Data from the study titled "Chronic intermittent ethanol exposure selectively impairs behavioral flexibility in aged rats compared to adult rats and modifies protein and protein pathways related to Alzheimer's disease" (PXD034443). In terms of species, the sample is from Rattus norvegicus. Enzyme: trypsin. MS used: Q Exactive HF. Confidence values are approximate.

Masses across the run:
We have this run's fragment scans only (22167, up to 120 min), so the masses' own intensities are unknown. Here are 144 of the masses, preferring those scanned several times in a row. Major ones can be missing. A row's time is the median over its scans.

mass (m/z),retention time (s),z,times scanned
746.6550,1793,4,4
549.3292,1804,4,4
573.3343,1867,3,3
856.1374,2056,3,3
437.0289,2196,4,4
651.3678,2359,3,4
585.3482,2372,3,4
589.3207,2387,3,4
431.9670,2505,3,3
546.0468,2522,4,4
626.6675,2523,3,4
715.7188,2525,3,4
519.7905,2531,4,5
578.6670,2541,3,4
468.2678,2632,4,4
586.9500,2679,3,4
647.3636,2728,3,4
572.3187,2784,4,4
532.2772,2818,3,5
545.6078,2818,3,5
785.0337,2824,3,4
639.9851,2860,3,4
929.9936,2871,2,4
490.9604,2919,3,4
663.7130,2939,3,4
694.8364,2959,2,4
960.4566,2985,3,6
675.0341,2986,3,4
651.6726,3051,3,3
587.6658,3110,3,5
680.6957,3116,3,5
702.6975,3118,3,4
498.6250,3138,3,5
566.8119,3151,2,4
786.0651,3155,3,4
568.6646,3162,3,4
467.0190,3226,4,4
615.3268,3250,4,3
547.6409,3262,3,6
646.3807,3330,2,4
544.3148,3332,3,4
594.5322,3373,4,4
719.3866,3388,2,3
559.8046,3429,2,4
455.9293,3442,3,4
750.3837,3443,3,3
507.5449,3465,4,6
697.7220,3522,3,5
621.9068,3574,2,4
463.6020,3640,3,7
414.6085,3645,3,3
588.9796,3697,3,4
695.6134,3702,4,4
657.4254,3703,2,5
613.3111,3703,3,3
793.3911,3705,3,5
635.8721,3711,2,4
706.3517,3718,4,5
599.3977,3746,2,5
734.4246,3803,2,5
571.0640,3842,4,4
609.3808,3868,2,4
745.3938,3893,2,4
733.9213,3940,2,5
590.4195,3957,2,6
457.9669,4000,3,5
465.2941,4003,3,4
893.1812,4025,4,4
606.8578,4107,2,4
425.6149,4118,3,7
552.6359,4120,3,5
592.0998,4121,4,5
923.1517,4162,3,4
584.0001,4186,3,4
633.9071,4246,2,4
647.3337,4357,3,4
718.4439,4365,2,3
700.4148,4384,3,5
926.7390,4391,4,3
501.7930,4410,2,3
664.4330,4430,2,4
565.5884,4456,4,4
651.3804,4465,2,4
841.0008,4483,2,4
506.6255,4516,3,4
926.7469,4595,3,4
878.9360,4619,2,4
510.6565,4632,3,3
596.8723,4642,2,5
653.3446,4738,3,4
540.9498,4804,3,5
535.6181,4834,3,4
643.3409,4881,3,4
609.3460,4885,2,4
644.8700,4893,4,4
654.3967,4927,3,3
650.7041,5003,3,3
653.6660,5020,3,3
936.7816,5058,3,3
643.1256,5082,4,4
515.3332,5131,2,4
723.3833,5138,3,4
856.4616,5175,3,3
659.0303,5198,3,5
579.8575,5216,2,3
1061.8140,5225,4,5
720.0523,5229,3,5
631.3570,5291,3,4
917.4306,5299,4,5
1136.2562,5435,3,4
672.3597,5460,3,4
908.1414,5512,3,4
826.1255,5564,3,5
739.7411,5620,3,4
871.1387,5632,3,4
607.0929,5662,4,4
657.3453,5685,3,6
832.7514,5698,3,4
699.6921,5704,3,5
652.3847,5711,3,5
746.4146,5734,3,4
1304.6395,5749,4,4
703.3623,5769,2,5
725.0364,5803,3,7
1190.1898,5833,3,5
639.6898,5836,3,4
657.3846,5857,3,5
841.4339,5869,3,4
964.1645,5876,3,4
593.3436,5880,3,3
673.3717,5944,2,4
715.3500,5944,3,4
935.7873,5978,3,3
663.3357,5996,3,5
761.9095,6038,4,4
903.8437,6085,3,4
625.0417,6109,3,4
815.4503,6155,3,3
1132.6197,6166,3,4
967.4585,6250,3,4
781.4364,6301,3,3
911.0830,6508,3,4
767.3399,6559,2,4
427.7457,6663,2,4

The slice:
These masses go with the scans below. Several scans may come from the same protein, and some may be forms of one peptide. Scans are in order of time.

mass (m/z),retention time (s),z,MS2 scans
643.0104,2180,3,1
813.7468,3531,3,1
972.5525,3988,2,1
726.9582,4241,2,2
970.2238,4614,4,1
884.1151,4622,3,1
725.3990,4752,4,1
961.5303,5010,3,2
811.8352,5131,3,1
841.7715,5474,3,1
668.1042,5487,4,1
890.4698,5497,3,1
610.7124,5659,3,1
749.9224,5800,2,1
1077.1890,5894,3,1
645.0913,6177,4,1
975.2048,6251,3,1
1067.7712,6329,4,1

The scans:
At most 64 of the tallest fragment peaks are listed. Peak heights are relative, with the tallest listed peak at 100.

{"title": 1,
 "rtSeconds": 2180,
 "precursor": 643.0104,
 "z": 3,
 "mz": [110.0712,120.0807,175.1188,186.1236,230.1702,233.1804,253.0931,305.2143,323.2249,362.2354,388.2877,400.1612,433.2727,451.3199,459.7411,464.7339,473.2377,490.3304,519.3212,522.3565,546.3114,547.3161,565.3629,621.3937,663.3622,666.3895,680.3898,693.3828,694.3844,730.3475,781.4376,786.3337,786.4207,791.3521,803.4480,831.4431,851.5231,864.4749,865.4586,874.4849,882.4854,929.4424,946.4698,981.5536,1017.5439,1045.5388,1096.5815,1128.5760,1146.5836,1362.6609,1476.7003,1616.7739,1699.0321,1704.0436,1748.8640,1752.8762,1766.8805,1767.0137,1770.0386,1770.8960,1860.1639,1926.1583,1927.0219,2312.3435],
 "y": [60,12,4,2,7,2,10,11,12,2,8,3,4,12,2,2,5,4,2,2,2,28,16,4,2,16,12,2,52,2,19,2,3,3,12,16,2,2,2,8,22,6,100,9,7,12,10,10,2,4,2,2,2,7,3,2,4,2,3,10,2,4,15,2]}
Leading candidate: (tmtpro)-GANFHDVTTDNK(tmtpro)
Est. probability: 99%
Fragment annotation:
946.4698	b6
110.0712	imm H
694.3844	b4
547.3161	b3
882.4854	y5
781.4376	y4
831.4431	b5
666.3895	a4
565.3629	y2
1927.0219	precursor
120.0807	imm F
451.3199	y1
680.3898	y3
1045.5388	b7
803.4480	a5
305.2143	whole tag
1128.5760	b8-H2O
253.0931	int. HD
1096.5815	y7
981.5536	y6
1017.5439	a7
929.4424	b6-NH3
433.2727	b2
1362.6609	b10
400.1612	int. FHD
1146.5836	b8
864.4749	y5-H2O
464.7339	b6-H2O 2+
1476.7003	b11
362.2354	b1
730.3475	b11-NH3 2+
865.4586	y5-NH3
519.3212	a3
663.3622	y3-NH3

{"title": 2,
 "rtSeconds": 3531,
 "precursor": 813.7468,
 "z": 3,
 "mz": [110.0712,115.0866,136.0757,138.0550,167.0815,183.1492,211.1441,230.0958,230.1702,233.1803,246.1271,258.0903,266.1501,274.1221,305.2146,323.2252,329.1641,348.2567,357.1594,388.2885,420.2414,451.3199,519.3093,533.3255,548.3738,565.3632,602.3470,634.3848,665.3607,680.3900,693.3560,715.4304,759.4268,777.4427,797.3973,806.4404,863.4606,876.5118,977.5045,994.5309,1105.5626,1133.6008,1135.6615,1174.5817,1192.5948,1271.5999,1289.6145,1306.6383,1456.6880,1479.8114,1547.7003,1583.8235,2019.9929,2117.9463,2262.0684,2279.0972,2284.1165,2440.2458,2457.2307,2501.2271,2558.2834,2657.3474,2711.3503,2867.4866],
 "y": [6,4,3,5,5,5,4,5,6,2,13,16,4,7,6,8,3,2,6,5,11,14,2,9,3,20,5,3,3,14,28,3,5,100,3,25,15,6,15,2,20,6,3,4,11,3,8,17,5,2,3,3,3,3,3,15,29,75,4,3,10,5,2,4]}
Leading candidate: (tmtpro)-DIC(cam)IGNQSNPC(cam)VPN(deam)NK(tmtpro)
Est. probability: 98%
Fragment annotation:
777.4427	y4
693.3560	b3
806.4404	b4
1105.5626	b7
565.3632	y2
1306.6383	b9
258.0903	int. PC(cam)
863.4606	b5
977.5045	b6
680.3900	y3
451.3199	y1
246.1271	int. IC(cam)-CO
1192.5948	b8
420.2414	b1
533.3255	b2
1289.6145	b9-NH3
274.1221	int. IC(cam)
357.1594	int. PC(cam)V
305.2146	whole tag
1133.6008	y7
876.5118	y5
759.4268	y4-H2O
230.0958	int. PC(cam)-CO
1174.5817	b8-H2O
2019.9929	y15
665.3607	a3

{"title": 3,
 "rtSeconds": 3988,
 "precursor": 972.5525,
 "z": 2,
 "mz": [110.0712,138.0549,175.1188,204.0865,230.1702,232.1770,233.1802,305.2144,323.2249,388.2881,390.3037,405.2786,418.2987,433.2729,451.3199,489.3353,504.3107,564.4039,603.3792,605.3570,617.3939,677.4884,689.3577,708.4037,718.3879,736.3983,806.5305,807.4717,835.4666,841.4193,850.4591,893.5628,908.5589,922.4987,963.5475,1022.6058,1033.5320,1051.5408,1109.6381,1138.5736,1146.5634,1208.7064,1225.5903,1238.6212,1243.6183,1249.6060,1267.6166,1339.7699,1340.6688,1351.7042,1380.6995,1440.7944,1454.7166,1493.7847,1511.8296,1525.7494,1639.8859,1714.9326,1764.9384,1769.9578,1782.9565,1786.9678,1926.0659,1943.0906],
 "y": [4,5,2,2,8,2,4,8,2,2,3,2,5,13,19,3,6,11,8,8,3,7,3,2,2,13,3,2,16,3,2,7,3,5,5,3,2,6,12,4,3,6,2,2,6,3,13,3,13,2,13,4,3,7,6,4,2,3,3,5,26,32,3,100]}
Leading candidate: (tmtpro)-QATMVSESEILK(tmtpro)
Est. probability: 99%
Fragment annotation:
451.3199	y1
835.4666	b5
1267.6166	b9
736.3983	b4
433.2729	b1
1380.6995	b10
1109.6381	y7
564.4039	y2
605.3570	b3
305.2144	whole tag
893.5628	y5
1493.7847	b11
677.4884	y3
504.3107	b2
1511.8296	y11
1051.5408	b7
1208.7064	y8
963.5475	precursor-H2O 2+
922.4987	b6
1440.7944	y10
1138.5736	b8
1022.6058	y6
1249.6060	b9-H2O
806.5305	y4
708.4037	a4
807.4717	a5
405.2786	a1
1033.5320	b7-H2O
718.3879	b4-H2O

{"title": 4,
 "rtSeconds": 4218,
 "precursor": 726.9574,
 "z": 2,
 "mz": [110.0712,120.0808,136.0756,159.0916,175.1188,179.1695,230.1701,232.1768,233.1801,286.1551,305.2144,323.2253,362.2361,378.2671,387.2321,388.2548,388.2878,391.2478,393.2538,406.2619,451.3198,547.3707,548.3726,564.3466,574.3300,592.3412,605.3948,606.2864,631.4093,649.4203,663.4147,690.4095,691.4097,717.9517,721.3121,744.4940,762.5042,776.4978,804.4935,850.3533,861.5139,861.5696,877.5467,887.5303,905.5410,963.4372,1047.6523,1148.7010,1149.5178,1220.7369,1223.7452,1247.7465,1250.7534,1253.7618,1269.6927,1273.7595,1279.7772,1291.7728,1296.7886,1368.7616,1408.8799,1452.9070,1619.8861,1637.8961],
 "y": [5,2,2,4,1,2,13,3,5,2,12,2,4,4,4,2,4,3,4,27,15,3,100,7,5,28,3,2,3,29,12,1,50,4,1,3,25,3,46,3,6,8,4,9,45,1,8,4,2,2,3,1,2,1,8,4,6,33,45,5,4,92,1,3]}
Leading candidate: (tmtpro)-TWVLTPK(tmtpro)
Est. probability: 99%
Fragment annotation:
548.3726	y2
1452.9070	precursor
691.4097	b3
804.4935	b4
905.5410	b5
649.4203	y3
592.3412	b2
406.2619	b1
762.5042	y4
451.3198	y1
305.2144	whole tag
663.4147	a3
887.5303	b5-H2O
861.5696	y5
1047.6523	y6
564.3466	a2
574.3300	b2-H2O
877.5467	a5
378.2671	a1
159.0916	imm W
717.9517	precursor-H2O 2+
776.4978	a4
631.4093	y3-H2O
744.4940	y4-H2O
286.1551	int. WV

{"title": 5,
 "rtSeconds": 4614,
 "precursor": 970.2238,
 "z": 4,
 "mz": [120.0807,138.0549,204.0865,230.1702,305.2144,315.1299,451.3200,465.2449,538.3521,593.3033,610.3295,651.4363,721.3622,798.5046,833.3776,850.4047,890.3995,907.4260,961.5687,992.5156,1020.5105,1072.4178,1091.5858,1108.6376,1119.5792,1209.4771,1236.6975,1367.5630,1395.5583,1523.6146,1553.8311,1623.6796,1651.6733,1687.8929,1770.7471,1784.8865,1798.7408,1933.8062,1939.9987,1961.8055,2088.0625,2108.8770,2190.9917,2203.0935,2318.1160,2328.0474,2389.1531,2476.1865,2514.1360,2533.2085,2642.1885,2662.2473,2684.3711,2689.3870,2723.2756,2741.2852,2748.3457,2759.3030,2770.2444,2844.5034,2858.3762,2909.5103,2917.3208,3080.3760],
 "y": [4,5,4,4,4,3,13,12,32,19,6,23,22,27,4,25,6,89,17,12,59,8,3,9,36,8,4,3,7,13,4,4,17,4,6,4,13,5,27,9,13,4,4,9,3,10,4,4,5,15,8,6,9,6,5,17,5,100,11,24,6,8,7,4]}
Leading candidate: (tmtpro)-C(cam)QQEGLVPEGSADDERDHWQQFYFLSK(tmtpro)
Est. probability: 99%
Fragment annotation:
2759.3030	y20
907.4260	b5
1020.5105	b6
1119.5792	b7
538.3521	y2
798.5046	y4
850.4047	b4
651.4363	y3
721.3622	b3
593.3033	b2
2741.2852	y20-H2O
961.5687	y5
2533.2085	y18
451.3200	y1
2088.0625	y13
465.2449	b1
992.5156	a6
2770.2444	b21
2328.0474	b18
2203.0935	y14
1108.6376	y6
2642.1885	b20
2917.3208	b22
2662.2473	y19
890.3995	b5-NH3
2858.3762	y21
2514.1360	b19
1236.6975	y7
833.3776	b4-NH3
305.2144	whole tag
120.0807	imm F
2476.1865	y17
1687.8929	y10
3080.3760	b23
2190.9917	b17
2389.1531	y16
1091.5858	a7
2318.1160	y15
315.1299	int. QEG

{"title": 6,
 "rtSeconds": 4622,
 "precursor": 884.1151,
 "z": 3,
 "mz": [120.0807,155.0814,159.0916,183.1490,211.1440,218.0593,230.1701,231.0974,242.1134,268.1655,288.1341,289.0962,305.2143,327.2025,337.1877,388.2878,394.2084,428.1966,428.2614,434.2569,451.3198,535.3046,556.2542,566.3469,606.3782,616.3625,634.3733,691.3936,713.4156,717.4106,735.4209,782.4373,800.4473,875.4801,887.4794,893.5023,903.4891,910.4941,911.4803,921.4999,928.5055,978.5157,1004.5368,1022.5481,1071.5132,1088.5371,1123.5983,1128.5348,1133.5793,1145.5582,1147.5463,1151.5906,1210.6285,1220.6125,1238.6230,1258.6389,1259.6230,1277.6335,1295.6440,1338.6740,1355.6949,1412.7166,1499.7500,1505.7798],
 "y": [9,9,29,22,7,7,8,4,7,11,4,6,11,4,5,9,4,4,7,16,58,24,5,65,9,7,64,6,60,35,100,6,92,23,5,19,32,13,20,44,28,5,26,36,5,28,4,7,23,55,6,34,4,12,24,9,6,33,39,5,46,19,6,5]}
Leading candidate: (tmtpro)-ETVTWTESGPLGC(cam)QSFDK(tmtpro)
Est. probability: 99%
Fragment annotation:
735.4209	b4
800.4473	y4
566.3469	y2
634.3733	b3
713.4156	y3
451.3198	y1
1145.5582	y7
1355.6949	y9
921.4999	b5
1295.6440	b9
1022.5481	b6
717.4106	b4-H2O
1151.5906	b7
1277.6335	b9-H2O
903.4891	b5-H2O
159.0916	imm W
1088.5371	y6
928.5055	y5
1004.5368	b6-H2O
1238.6230	b8
535.3046	b2
1133.5793	b7-H2O
183.1490	int. PL-CO
911.4803	y5-NH3
893.5023	a5
1412.7166	y10
434.2569	b1
910.4941	y5-H2O
1220.6125	b8-H2O
268.1655	int. GPL
305.2143	whole tag
606.3782	a3
155.0814	int. GP
1258.6389	y8
120.0807	imm F
218.0593	int. GC(cam)
242.1134	int. SGP
211.1440	int. PL
1128.5348	y7-NH3
616.3625	b3-H2O
289.0962	int. C(cam)Q
1499.7500	y11
782.4373	y4-H2O
1338.6740	y9-NH3
1505.7798	b11
1071.5132	y6-NH3
556.2542	int. PLGC(cam)Q
428.1966	int. PLGC(cam)
1123.5983	a7
1210.6285	a8
231.0974	int. TE
288.1341	int. TW

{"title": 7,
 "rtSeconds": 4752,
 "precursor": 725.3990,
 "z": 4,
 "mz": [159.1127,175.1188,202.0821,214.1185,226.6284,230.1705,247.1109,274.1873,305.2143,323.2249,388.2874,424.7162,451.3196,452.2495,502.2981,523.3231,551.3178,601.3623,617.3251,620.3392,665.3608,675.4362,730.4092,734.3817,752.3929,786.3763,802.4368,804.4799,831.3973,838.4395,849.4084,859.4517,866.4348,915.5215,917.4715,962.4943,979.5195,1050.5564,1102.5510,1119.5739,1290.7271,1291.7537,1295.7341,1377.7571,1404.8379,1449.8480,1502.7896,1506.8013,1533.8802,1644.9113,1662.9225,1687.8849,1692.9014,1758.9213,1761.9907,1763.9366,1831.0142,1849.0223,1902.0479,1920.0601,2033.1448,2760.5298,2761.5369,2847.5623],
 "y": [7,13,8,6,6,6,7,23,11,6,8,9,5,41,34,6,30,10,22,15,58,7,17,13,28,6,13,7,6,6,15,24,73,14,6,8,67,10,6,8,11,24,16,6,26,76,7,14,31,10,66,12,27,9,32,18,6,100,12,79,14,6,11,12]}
Leading candidate: (tmtpro)-M(ox)VNSNLASVEELK(tmtpro)EIDVEVR
Est. probability: 99%
Fragment annotation:
1849.0223	y13
1920.0601	y14
866.4348	b5
979.5195	b6
1662.9225	y11
665.3608	b3
452.2495	b1
502.2981	y4
1761.9907	y12
1533.8802	y10
551.3178	b2
752.3929	b4
1404.8379	y9
1291.7537	y8
859.4517	y7
274.1873	y2
617.3251	y5
730.4092	y6
849.4084	b5-NH3
915.5215	b6-CH4SO
2033.1448	y15
175.1188	y1
802.4368	b5-CH4SO
734.3817	b4-H2O
1902.0479	y14-H2O
305.2143	whole tag
1644.9113	y11-H2O
1050.5564	b7
601.3623	b3-CH4SO
202.0821	int. NS
1119.5739	b8-H2O
962.4943	b6-NH3
804.4799	int. EELK(tmtpro)
675.4362	int. ELK(tmtpro)
523.3231	a2
1831.0142	y13-H2O
838.4395	a5
214.1185	int. VN

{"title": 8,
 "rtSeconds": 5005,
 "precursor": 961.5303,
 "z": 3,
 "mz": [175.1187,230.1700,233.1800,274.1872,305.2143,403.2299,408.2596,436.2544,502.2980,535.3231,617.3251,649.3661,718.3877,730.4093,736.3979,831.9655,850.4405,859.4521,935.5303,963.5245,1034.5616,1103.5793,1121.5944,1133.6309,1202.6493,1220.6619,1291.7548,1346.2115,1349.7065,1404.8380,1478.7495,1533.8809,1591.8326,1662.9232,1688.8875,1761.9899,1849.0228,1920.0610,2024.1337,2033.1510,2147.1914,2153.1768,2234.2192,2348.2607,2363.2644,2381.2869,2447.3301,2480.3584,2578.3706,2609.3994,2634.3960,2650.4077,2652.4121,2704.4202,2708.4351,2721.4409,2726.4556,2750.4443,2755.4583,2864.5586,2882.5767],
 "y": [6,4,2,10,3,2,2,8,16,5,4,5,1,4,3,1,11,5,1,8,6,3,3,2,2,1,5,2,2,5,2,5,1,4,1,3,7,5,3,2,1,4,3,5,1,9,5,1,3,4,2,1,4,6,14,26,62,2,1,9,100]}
Compared with scan 7, this peptide measures about 16.00 Da lighter. The peaks in common include scan 7's y8, y9, y10, y11, y12, y13, y14 and y15. Moved by the same mass: that scan's b1 to 436.2544, b2 to 535.3231, b3 to 649.3661, b4 to 736.3979, b5 to 850.4405.
Leading candidate: (tmtpro)-MVNSNLASVEELK(tmtpro)EIDVEVR
Est. probability: 99%
Fragment annotation:
2882.5767	precursor
502.2980	y4
850.4405	b5
274.1872	y2
2381.2869	b16
436.2544	b1
963.5245	b6
1849.0228	y13
1034.5616	b7
175.1187	y1
1404.8380	y9
859.4521	y7
1533.8809	y10
2447.3301	y19
1920.0610	y14
535.3231	b2
649.3661	b3
2348.2607	y18
1291.7548	y8
617.3251	y5
730.4093	y6
2609.3994	b18
2153.1768	b14
1662.9232	y11
736.3979	b4
2024.1337	b13
1121.5944	b8
1761.9899	y12
1103.5793	b8-H2O
2234.2192	y17
305.2143	whole tag
2033.1510	y15
1202.6493	b9-H2O
1349.7065	b10
1346.2115	b19-NH3 2+
403.2299	y3
408.2596	a1
1133.6309	b15 2+
1478.7495	b11
2147.1914	y16
2480.3584	b17
1220.6619	b9
831.9655	y11 2+
2363.2644	b16-H2O
935.5303	a6
718.3877	b4-H2O
1591.8326	b12

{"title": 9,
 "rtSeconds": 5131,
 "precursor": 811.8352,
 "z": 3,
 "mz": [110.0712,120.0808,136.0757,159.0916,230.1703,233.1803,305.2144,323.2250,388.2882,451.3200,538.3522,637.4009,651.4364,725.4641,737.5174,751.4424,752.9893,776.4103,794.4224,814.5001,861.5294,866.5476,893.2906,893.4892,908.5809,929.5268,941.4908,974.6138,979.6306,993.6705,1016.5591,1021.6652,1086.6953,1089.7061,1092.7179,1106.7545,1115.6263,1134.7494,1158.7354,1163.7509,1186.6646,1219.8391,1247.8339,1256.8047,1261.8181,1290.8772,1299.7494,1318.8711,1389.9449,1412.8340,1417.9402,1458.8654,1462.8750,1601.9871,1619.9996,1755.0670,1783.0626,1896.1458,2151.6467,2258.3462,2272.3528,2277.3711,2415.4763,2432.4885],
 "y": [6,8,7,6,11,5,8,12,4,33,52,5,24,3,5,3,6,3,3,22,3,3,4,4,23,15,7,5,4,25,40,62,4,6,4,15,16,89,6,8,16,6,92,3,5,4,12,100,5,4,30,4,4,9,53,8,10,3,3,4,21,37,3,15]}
Leading candidate: (tmtpro)-K(tmtpro)GNIILAVSDYISK(tmtpro)
Est. probability: 99%
Fragment annotation:
1318.8711	b7
1247.8339	b6
1134.7494	b5
1021.6652	b4
1619.9996	b10
538.3522	y2
1016.5591	y6
451.3200	y1
1417.9402	b8
993.6705	a4
651.4364	y3
908.5809	b3
814.5001	y4
1186.6646	y8
1115.6263	y7
1106.7545	a5
929.5268	y5
1299.7494	y9
1783.0626	b11
1601.9871	b10-H2O
305.2144	whole tag
1755.0670	a11
136.0757	imm Y
752.9893	b9 2+
1219.8391	a6
737.5174	b1
1389.9449	a8
1290.8772	a7
1412.8340	y10
1896.1458	b12

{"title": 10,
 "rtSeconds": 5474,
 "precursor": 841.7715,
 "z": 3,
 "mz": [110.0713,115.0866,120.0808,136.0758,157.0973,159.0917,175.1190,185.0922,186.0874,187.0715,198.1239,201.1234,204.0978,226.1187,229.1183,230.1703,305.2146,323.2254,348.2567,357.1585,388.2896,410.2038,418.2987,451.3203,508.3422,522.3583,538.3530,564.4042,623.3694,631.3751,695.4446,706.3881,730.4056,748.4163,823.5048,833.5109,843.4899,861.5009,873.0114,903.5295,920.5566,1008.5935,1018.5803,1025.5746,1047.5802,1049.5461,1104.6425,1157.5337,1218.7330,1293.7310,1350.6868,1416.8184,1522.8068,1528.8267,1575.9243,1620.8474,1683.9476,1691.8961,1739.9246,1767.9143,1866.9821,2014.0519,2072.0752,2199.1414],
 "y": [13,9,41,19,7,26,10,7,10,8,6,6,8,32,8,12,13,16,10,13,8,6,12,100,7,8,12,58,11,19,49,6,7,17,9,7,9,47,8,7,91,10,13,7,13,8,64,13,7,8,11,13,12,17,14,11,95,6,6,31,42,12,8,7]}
Leading candidate: LDLSSVSGEDATMLPSPQMLK(tmtpro)
Est. probability: 90%
Fragment annotation:
451.3203	y1
920.5566	y5
1104.6425	y7
564.4042	y2
695.4446	y3
1157.5337	b12-H2O
305.2146	whole tag
357.1585	int. PQM
823.5048	y4
229.1183	b2
903.5295	y5-NH3
201.1234	a2
410.2038	int. PSPQ

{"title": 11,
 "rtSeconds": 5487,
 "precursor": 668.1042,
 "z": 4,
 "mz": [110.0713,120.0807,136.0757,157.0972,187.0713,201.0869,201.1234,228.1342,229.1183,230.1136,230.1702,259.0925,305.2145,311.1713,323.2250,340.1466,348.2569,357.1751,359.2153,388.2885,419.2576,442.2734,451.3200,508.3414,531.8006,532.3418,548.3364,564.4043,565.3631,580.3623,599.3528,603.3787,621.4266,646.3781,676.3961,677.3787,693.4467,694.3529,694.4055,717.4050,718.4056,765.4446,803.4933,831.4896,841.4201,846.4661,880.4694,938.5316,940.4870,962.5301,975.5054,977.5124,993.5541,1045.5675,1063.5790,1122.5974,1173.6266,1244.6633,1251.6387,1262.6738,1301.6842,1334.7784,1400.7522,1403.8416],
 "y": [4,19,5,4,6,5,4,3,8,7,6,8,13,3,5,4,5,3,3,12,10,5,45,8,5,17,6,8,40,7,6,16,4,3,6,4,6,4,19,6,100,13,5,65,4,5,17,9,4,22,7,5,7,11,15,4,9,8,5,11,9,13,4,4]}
Leading candidate: (tmtpro)-NIADLMTQAGVEELDAENK(tmtpro)
Est. probability: 99%
Fragment annotation:
718.4056	b4
831.4896	b5
451.3200	y1
565.3631	y2
962.5301	b6
694.4055	y3
880.4694	y5
532.3418	b2
603.3787	b3
1063.5790	b7
305.2145	whole tag
765.4446	y4
1262.6738	b9
1045.5675	b7-H2O
419.2576	b1
1301.6842	b10-H2O
1173.6266	b8-H2O
1244.6633	b9-H2O
259.0925	int. EE
229.1183	int. DL
230.1136	int. TQ
993.5541	y6
187.0713	int. AD
548.3364	y2-NH3
676.3961	y3-H2O
201.0869	int. AE
803.4933	a5
1251.6387	y8
1400.7522	b11-H2O
677.3787	y3-NH3
157.0972	int. GV
201.1234	int. DL-CO
1122.5974	y7
357.1751	int. AGVE
228.1342	int. AGV

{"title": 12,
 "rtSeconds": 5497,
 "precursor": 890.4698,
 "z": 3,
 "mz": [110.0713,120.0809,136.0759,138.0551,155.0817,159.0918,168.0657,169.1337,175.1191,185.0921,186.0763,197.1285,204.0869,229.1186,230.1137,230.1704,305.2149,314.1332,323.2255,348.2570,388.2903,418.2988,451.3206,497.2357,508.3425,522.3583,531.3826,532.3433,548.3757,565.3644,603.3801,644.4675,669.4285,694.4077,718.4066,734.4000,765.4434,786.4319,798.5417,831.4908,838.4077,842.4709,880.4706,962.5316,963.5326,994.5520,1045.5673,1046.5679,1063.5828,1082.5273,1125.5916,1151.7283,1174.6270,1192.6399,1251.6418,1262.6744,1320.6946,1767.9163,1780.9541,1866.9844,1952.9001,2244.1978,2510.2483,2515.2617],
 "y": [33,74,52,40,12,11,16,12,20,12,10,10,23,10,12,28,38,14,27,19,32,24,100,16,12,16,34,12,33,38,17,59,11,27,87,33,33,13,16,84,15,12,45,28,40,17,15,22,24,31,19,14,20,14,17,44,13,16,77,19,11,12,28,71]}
The same neutral mass as scan 11, in a different charge state and at about the same time. Shared peaks include scan 11's b7, b9, y1, y2, y3, y4, y5 and y8.
Leading candidate: (tmtpro)-NIADLMTQAGVEELDAENK(tmtpro)
Est. probability: 98%
Fragment annotation:
451.3206	y1
718.4066	b4
831.4908	b5
880.4706	y5
1262.6744	b9
565.3644	y2
305.2149	whole tag
765.4434	y4
962.5316	b6
694.4077	y3
1063.5828	b7
1251.6418	y8
603.3801	b3
1045.5673	b7-H2O
532.3433	b2

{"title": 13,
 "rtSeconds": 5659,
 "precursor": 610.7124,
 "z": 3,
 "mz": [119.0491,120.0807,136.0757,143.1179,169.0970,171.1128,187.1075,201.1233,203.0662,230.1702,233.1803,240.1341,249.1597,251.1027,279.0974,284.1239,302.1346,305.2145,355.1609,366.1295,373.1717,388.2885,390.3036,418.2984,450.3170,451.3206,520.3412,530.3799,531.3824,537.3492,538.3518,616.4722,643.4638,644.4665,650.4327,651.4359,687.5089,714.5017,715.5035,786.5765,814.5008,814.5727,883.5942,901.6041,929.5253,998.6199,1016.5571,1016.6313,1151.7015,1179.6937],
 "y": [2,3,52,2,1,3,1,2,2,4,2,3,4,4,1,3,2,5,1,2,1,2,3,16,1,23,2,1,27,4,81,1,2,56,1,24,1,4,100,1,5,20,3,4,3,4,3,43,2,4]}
Against scan 9, this peptide measures about 603.37 Da lighter. Shared peaks include that scan's y1, y2, y3, y4, y5 and y6. Shifted by that mass: scan 9's b4 to 418.2984 (b1 here), b5 to 531.3824 (b2 here), b6 to 644.4665 (b3 here), b7 to 715.5035 (b4 here), b8 to 814.5727 (b5 here).
Leading candidate: (tmtpro)-IILAVSDYISK(tmtpro)
Est. probability: 99%
Fragment annotation:
715.5035	b4
538.3518	y2
644.4665	b3
136.0757	imm Y
1016.6313	b7
531.3824	b2
651.4359	y3
451.3206	y1
814.5727	b5
418.2984	b1
814.5008	y4
305.2145	whole tag
1179.6937	b8
901.6041	b6
998.6199	b7-H2O
251.1027	int. DY-CO
284.1239	int. VSD-H2O
883.5942	b6-H2O
390.3036	a1
929.5253	y5
1016.5571	y6
171.1128	int. AV
366.1295	int. SDY
143.1179	int. AV-CO
302.1346	int. VSD
203.0662	int. SD
1151.7015	a8
520.3412	y2-H2O
201.1233	int. IS
687.5089	a4
786.5765	a5
279.0974	int. DY
373.1717	int. AVSD
616.4722	a3
187.1075	int. VS
169.0970	int. VS-H2O

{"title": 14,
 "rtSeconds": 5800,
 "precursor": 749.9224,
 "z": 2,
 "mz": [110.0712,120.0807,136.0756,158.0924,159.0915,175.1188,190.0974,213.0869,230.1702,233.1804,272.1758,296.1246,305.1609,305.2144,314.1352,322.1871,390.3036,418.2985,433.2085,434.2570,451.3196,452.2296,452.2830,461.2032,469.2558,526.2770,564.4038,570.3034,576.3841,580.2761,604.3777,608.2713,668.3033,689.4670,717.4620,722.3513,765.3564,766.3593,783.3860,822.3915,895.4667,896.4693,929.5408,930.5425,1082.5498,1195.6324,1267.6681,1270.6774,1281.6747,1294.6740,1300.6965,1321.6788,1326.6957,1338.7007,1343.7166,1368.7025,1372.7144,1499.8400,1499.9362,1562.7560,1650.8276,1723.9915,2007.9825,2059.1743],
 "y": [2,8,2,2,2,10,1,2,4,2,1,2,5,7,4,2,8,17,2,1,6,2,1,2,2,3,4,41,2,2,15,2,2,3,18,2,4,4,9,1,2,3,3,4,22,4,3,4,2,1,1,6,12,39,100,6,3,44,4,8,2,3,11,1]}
Leading candidate: (tmtpro)-IWIPDTFFR
Est. probability: 85%
Competing matches: (tmtpro)-LWIPDTFFR - 15%
Mass alone cannot separate the I and L versions.
Fragment annotation (first sequence):
570.3034	y4
717.4620	b3
418.2985	b1
604.3777	b2
175.1188	y1
390.3036	a1
120.0807	imm F
305.2144	whole tag
305.1609	y2-NH3
314.1352	int. PDT
765.3564	y6-NH3
929.5408	b5
689.4670	a3
158.0924	y1-NH3
296.1246	int. PDT-H2O
461.2032	int. PDTF
895.4667	y7
469.2558	y3
576.3841	a2
608.2713	int. PDTFF
159.0915	imm W
452.2296	y3-NH3
322.1871	y2
668.3033	y5-NH3

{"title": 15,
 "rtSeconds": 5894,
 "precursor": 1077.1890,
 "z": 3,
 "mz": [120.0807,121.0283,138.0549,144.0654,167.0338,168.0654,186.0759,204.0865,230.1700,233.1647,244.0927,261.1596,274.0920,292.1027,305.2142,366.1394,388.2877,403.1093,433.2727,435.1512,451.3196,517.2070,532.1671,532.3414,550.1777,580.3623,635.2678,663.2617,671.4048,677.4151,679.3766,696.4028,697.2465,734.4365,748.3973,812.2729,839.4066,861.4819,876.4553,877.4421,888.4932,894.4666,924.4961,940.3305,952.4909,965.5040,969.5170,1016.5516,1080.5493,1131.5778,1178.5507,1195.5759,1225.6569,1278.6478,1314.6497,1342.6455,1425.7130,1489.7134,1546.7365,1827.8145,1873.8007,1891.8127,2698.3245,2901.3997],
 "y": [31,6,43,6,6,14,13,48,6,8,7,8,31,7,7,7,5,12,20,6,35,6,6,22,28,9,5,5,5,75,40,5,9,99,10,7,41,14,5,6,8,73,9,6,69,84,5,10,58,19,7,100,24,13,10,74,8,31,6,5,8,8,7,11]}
Leading candidate: (tmtpro)-QVM(ox)C(cam)LQDFFGDDDIFIAC(cam)GPEK(tmtpro)
Est. probability: 99%
Fragment annotation:
1195.5759	b7
734.4365	y4
965.5040	y6
677.4151	y3
1342.6455	b8
894.4666	y5
952.4909	b5
1080.5493	b6
839.4066	b4
679.3766	b3
451.3196	y1
120.0807	imm F
1489.7134	b9
1225.6569	y8
532.3414	b2
433.2727	b1
1131.5778	b7-CH4SO
1278.6478	b8-CH4SO
403.1093	int. GDDD
1016.5516	b6-CH4SO
1314.6497	a8
924.4961	a5
580.3623	y2
888.4932	b5-CH4SO
1425.7130	b9-CH4SO
261.1596	int. IF
1873.8007	b13-H2O
233.1647	int. IF-CO
1891.8127	b13
305.2142	whole tag
244.0927	int. QD
1178.5507	b7-NH3
435.1512	int. FGDD
1546.7365	b10
877.4421	y5-NH3
517.2070	int. C(cam)LQD
876.4553	y5-H2O
1827.8145	b13-CH4SO

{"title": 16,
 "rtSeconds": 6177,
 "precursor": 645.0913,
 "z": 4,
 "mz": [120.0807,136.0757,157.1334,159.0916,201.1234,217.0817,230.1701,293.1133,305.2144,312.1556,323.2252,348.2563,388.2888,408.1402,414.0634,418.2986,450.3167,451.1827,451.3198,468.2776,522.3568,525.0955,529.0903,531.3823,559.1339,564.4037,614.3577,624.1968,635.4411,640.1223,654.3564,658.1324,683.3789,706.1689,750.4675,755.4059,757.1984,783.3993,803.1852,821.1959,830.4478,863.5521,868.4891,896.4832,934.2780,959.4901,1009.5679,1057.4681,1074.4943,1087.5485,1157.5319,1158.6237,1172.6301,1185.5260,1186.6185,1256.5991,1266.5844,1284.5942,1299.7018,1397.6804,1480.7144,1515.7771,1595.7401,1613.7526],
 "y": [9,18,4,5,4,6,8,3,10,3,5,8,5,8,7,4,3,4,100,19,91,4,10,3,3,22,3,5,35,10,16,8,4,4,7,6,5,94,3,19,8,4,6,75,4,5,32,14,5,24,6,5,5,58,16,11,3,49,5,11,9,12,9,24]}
Leading candidate: (tmtpro)-TAHS(ph)FEQVLTDITDAIK(tmtpro)
Est. probability: 98%
Fragment annotation:
451.3198	y1
1185.5260	b7
1284.5942	b8
635.4411	y3
1613.7526	b11
1087.5485	b7-H3PO4
564.4037	y2
1186.6185	b8-H3PO4
1057.4681	b6
1515.7771	b11-H3PO4
1256.5991	a8
1397.6804	b9
305.2144	whole tag
1480.7144	b10-H2O
120.0807	imm F
1595.7401	b11-H2O
830.4478	b5-H3PO4
750.4675	y4
1157.5319	a7
217.0817	int. TD
959.4901	b6-H3PO4
1299.7018	b9-H3PO4
683.3789	b4-H3PO4
614.3577	b3
1266.5844	b8-H2O

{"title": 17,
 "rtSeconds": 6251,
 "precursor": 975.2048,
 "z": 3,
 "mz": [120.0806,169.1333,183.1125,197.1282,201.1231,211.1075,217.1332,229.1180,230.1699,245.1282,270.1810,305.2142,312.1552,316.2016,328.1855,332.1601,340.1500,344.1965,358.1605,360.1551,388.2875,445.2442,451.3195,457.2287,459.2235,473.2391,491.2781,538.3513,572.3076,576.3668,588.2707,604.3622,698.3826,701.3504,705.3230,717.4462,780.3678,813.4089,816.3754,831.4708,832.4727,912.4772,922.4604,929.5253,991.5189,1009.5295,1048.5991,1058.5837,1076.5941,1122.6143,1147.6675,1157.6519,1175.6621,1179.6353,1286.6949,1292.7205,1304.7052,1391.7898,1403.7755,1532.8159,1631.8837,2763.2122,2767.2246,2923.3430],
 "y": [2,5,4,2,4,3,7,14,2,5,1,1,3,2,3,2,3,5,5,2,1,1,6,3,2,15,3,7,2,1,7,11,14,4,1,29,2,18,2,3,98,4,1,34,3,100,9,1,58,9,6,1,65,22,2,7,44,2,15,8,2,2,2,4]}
Leading candidate: (tmtpro)-GEIIDPFVEVEVIGLPVDC(cam)SK(tmtpro)
Est. probability: 99%
Fragment annotation:
1009.5295	y6
832.4727	b5
1175.6621	b8
1076.5941	b7
1304.7052	b9
929.5253	b6
717.4462	b4
1179.6353	y8
813.4089	y4
1403.7755	b10
473.2391	int. IDPF
698.3826	y3
229.1180	int. ID
604.3622	b3
1048.5991	a7
1122.6143	y7
1532.8159	b11
217.1332	int. PF-CO
538.3513	y2
1292.7205	y9
451.3195	y1
1147.6675	a8
344.1965	int. PFV
245.1282	int. PF
358.1605	int. EVE
169.1333	int. PV-CO
912.4772	y5
201.1231	int. ID-CO
701.3504	int. PFVEVE
491.2781	b2
991.5189	y6-H2O
312.1552	int. PVD
328.1855	int. VEV
457.2287	int. VEVE
340.1500	int. EVE-H2O
360.1551	int. DPF
1286.6949	b9-H2O
572.3076	int. PFVEV
120.0806	imm F
1631.8837	b12
197.1282	int. PV
459.2235	int. DPFV
1391.7898	y10
305.2142	whole tag
1058.5837	b7-H2O
1157.6519	b8-H2O
270.1810	int. VIG
576.3668	a3

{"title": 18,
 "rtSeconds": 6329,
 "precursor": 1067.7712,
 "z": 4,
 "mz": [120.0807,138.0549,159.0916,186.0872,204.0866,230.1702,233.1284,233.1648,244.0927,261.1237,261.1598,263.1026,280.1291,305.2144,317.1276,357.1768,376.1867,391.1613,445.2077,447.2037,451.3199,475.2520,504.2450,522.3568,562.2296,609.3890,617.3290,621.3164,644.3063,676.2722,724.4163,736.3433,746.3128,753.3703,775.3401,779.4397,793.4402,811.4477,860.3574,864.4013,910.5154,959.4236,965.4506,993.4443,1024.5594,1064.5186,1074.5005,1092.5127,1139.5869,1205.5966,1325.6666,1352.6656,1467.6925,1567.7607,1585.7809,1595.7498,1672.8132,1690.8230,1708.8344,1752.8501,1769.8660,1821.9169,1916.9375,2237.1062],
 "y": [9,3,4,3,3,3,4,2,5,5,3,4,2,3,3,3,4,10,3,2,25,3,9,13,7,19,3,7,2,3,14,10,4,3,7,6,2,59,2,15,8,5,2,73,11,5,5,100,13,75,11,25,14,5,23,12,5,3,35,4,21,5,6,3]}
Leading candidate: (tmtpro)-GSGDDQEVLFDQILMGQVDFPSPYWDNVSDSAK(tmtpro)
Est. probability: 99%
Fragment annotation:
1092.5127	b8
1205.5966	b9
993.4443	b7
811.4477	y5
1708.8344	b13
451.3199	y1
1352.6656	b10
1585.7809	y11
1769.8660	y13
609.3890	y3
864.4013	b6
1467.6925	b11
724.4163	y4
1139.5869	y8
522.3568	y2
1595.7498	b12
1325.6666	y9
1024.5594	y7
736.3433	b5
391.1613	int. FDQ
504.2450	int. LFDQ
120.0807	imm F
910.5154	y6
775.3401	int. PYWDNV
621.3164	b4
562.2296	int. PYWD
1916.9375	y14
1672.8132	y12
261.1237	int. PY
244.0927	int. DQ
1074.5005	b8-H2O
1821.9169	b14
1064.5186	a8
1567.7607	y11-H2O
376.1867	int. LFD
746.3128	int. PSPYWD
159.0916	imm W
1752.8501	y13-NH3
263.1026	int. FD
233.1284	int. PY-CO
357.1768	int. QEV
676.2722	int. PYWDN
1690.8230	b13-H2O
261.1598	int. LF
317.1276	int. MGQ
445.2077	int. PSPY
186.0872	int. GQ
2237.1062	b18
305.2144	whole tag
475.2520	int. VLFD
793.4402	y5-H2O
965.4506	a7
233.1648	int. LF-CO
447.2037	int. PYW

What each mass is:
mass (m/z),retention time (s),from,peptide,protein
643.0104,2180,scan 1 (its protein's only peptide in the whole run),(tmtpro)-GANFHDVTTDNK(tmtpro),Glra2 (rests on one peptide)
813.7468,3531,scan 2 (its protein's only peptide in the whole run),(tmtpro)-DIC(cam)IGNQSNPC(cam)VPN(deam)NK(tmtpro),Grin2b (rests on one peptide)
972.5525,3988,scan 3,(tmtpro)-QATMVSESEILK(tmtpro),Fam120b
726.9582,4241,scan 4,(tmtpro)-TWVLTPK(tmtpro),Gabrg2
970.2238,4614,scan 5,(tmtpro)-C(cam)QQEGLVPEGSADDERDHWQQFYFLSK(tmtpro),Fbxo2
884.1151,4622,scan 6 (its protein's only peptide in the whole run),(tmtpro)-ETVTWTESGPLGC(cam)QSFDK(tmtpro),Sphkap (rests on one peptide)
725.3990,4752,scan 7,(tmtpro)-M(ox)VNSNLASVEELK(tmtpro)EIDVEVR,Pdha1
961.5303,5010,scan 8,(tmtpro)-MVNSNLASVEELK(tmtpro)EIDVEVR,Pdha1
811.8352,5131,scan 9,(tmtpro)-K(tmtpro)GNIILAVSDYISK(tmtpro),Fam120b
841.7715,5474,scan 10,LDLSSVSGEDATMLPSPQMLK(tmtpro),Plch2
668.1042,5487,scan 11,(tmtpro)-NIADLMTQAGVEELDAENK(tmtpro),Hsbp1
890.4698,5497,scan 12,(tmtpro)-NIADLMTQAGVEELDAENK(tmtpro),Hsbp1
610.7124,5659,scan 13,(tmtpro)-IILAVSDYISK(tmtpro),Fam120b
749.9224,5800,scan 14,(tmtpro)-IWIPDTFFR,Gabrg2 (or a close relative)
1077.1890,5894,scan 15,(tmtpro)-QVM(ox)C(cam)LQDFFGDDDIFIAC(cam)GPEK(tmtpro),Dclk1
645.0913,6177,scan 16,(tmtpro)-TAHS(ph)FEQVLTDITDAIK(tmtpro),Dclk1
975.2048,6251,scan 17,(tmtpro)-GEIIDPFVEVEVIGLPVDC(cam)SK(tmtpro),Plch2
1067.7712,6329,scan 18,(tmtpro)-GSGDDQEVLFDQILMGQVDFPSPYWDNVSDSAK(tmtpro),Dclk1

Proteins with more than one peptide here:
- Scans 3, 9 and 13: 3 peptides of Constitutive coactivator of peroxisome proliferator-activated receptor gamma (Fam120b, A0A0G2K8J8). These scans cover residues 260-273 and 444-455 of its 789 residues.
- Scans 4 and 14: 2 peptides of Gamma-aminobutyric acid receptor subunit gamma-2 (Gabrg2, P18508). These scans cover residues 53-59 and 144-152 of its 466 residues. 1 of the peptides could also come from a close relative.
- Scans 10 and 17: 2 peptides of Phosphoinositide phospholipase C (Plch2, A0A8I6GE85). These scans cover residues 522-542 and 868-888 of its 1243 residues.
- Scans 15, 16 and 18: 3 peptides of Serine/threonine-protein kinase DCLK1 (Dclk1, A0A8I5ZWQ8). These scans cover residues 209-225, 241-262 and 605-637 of its 756 residues.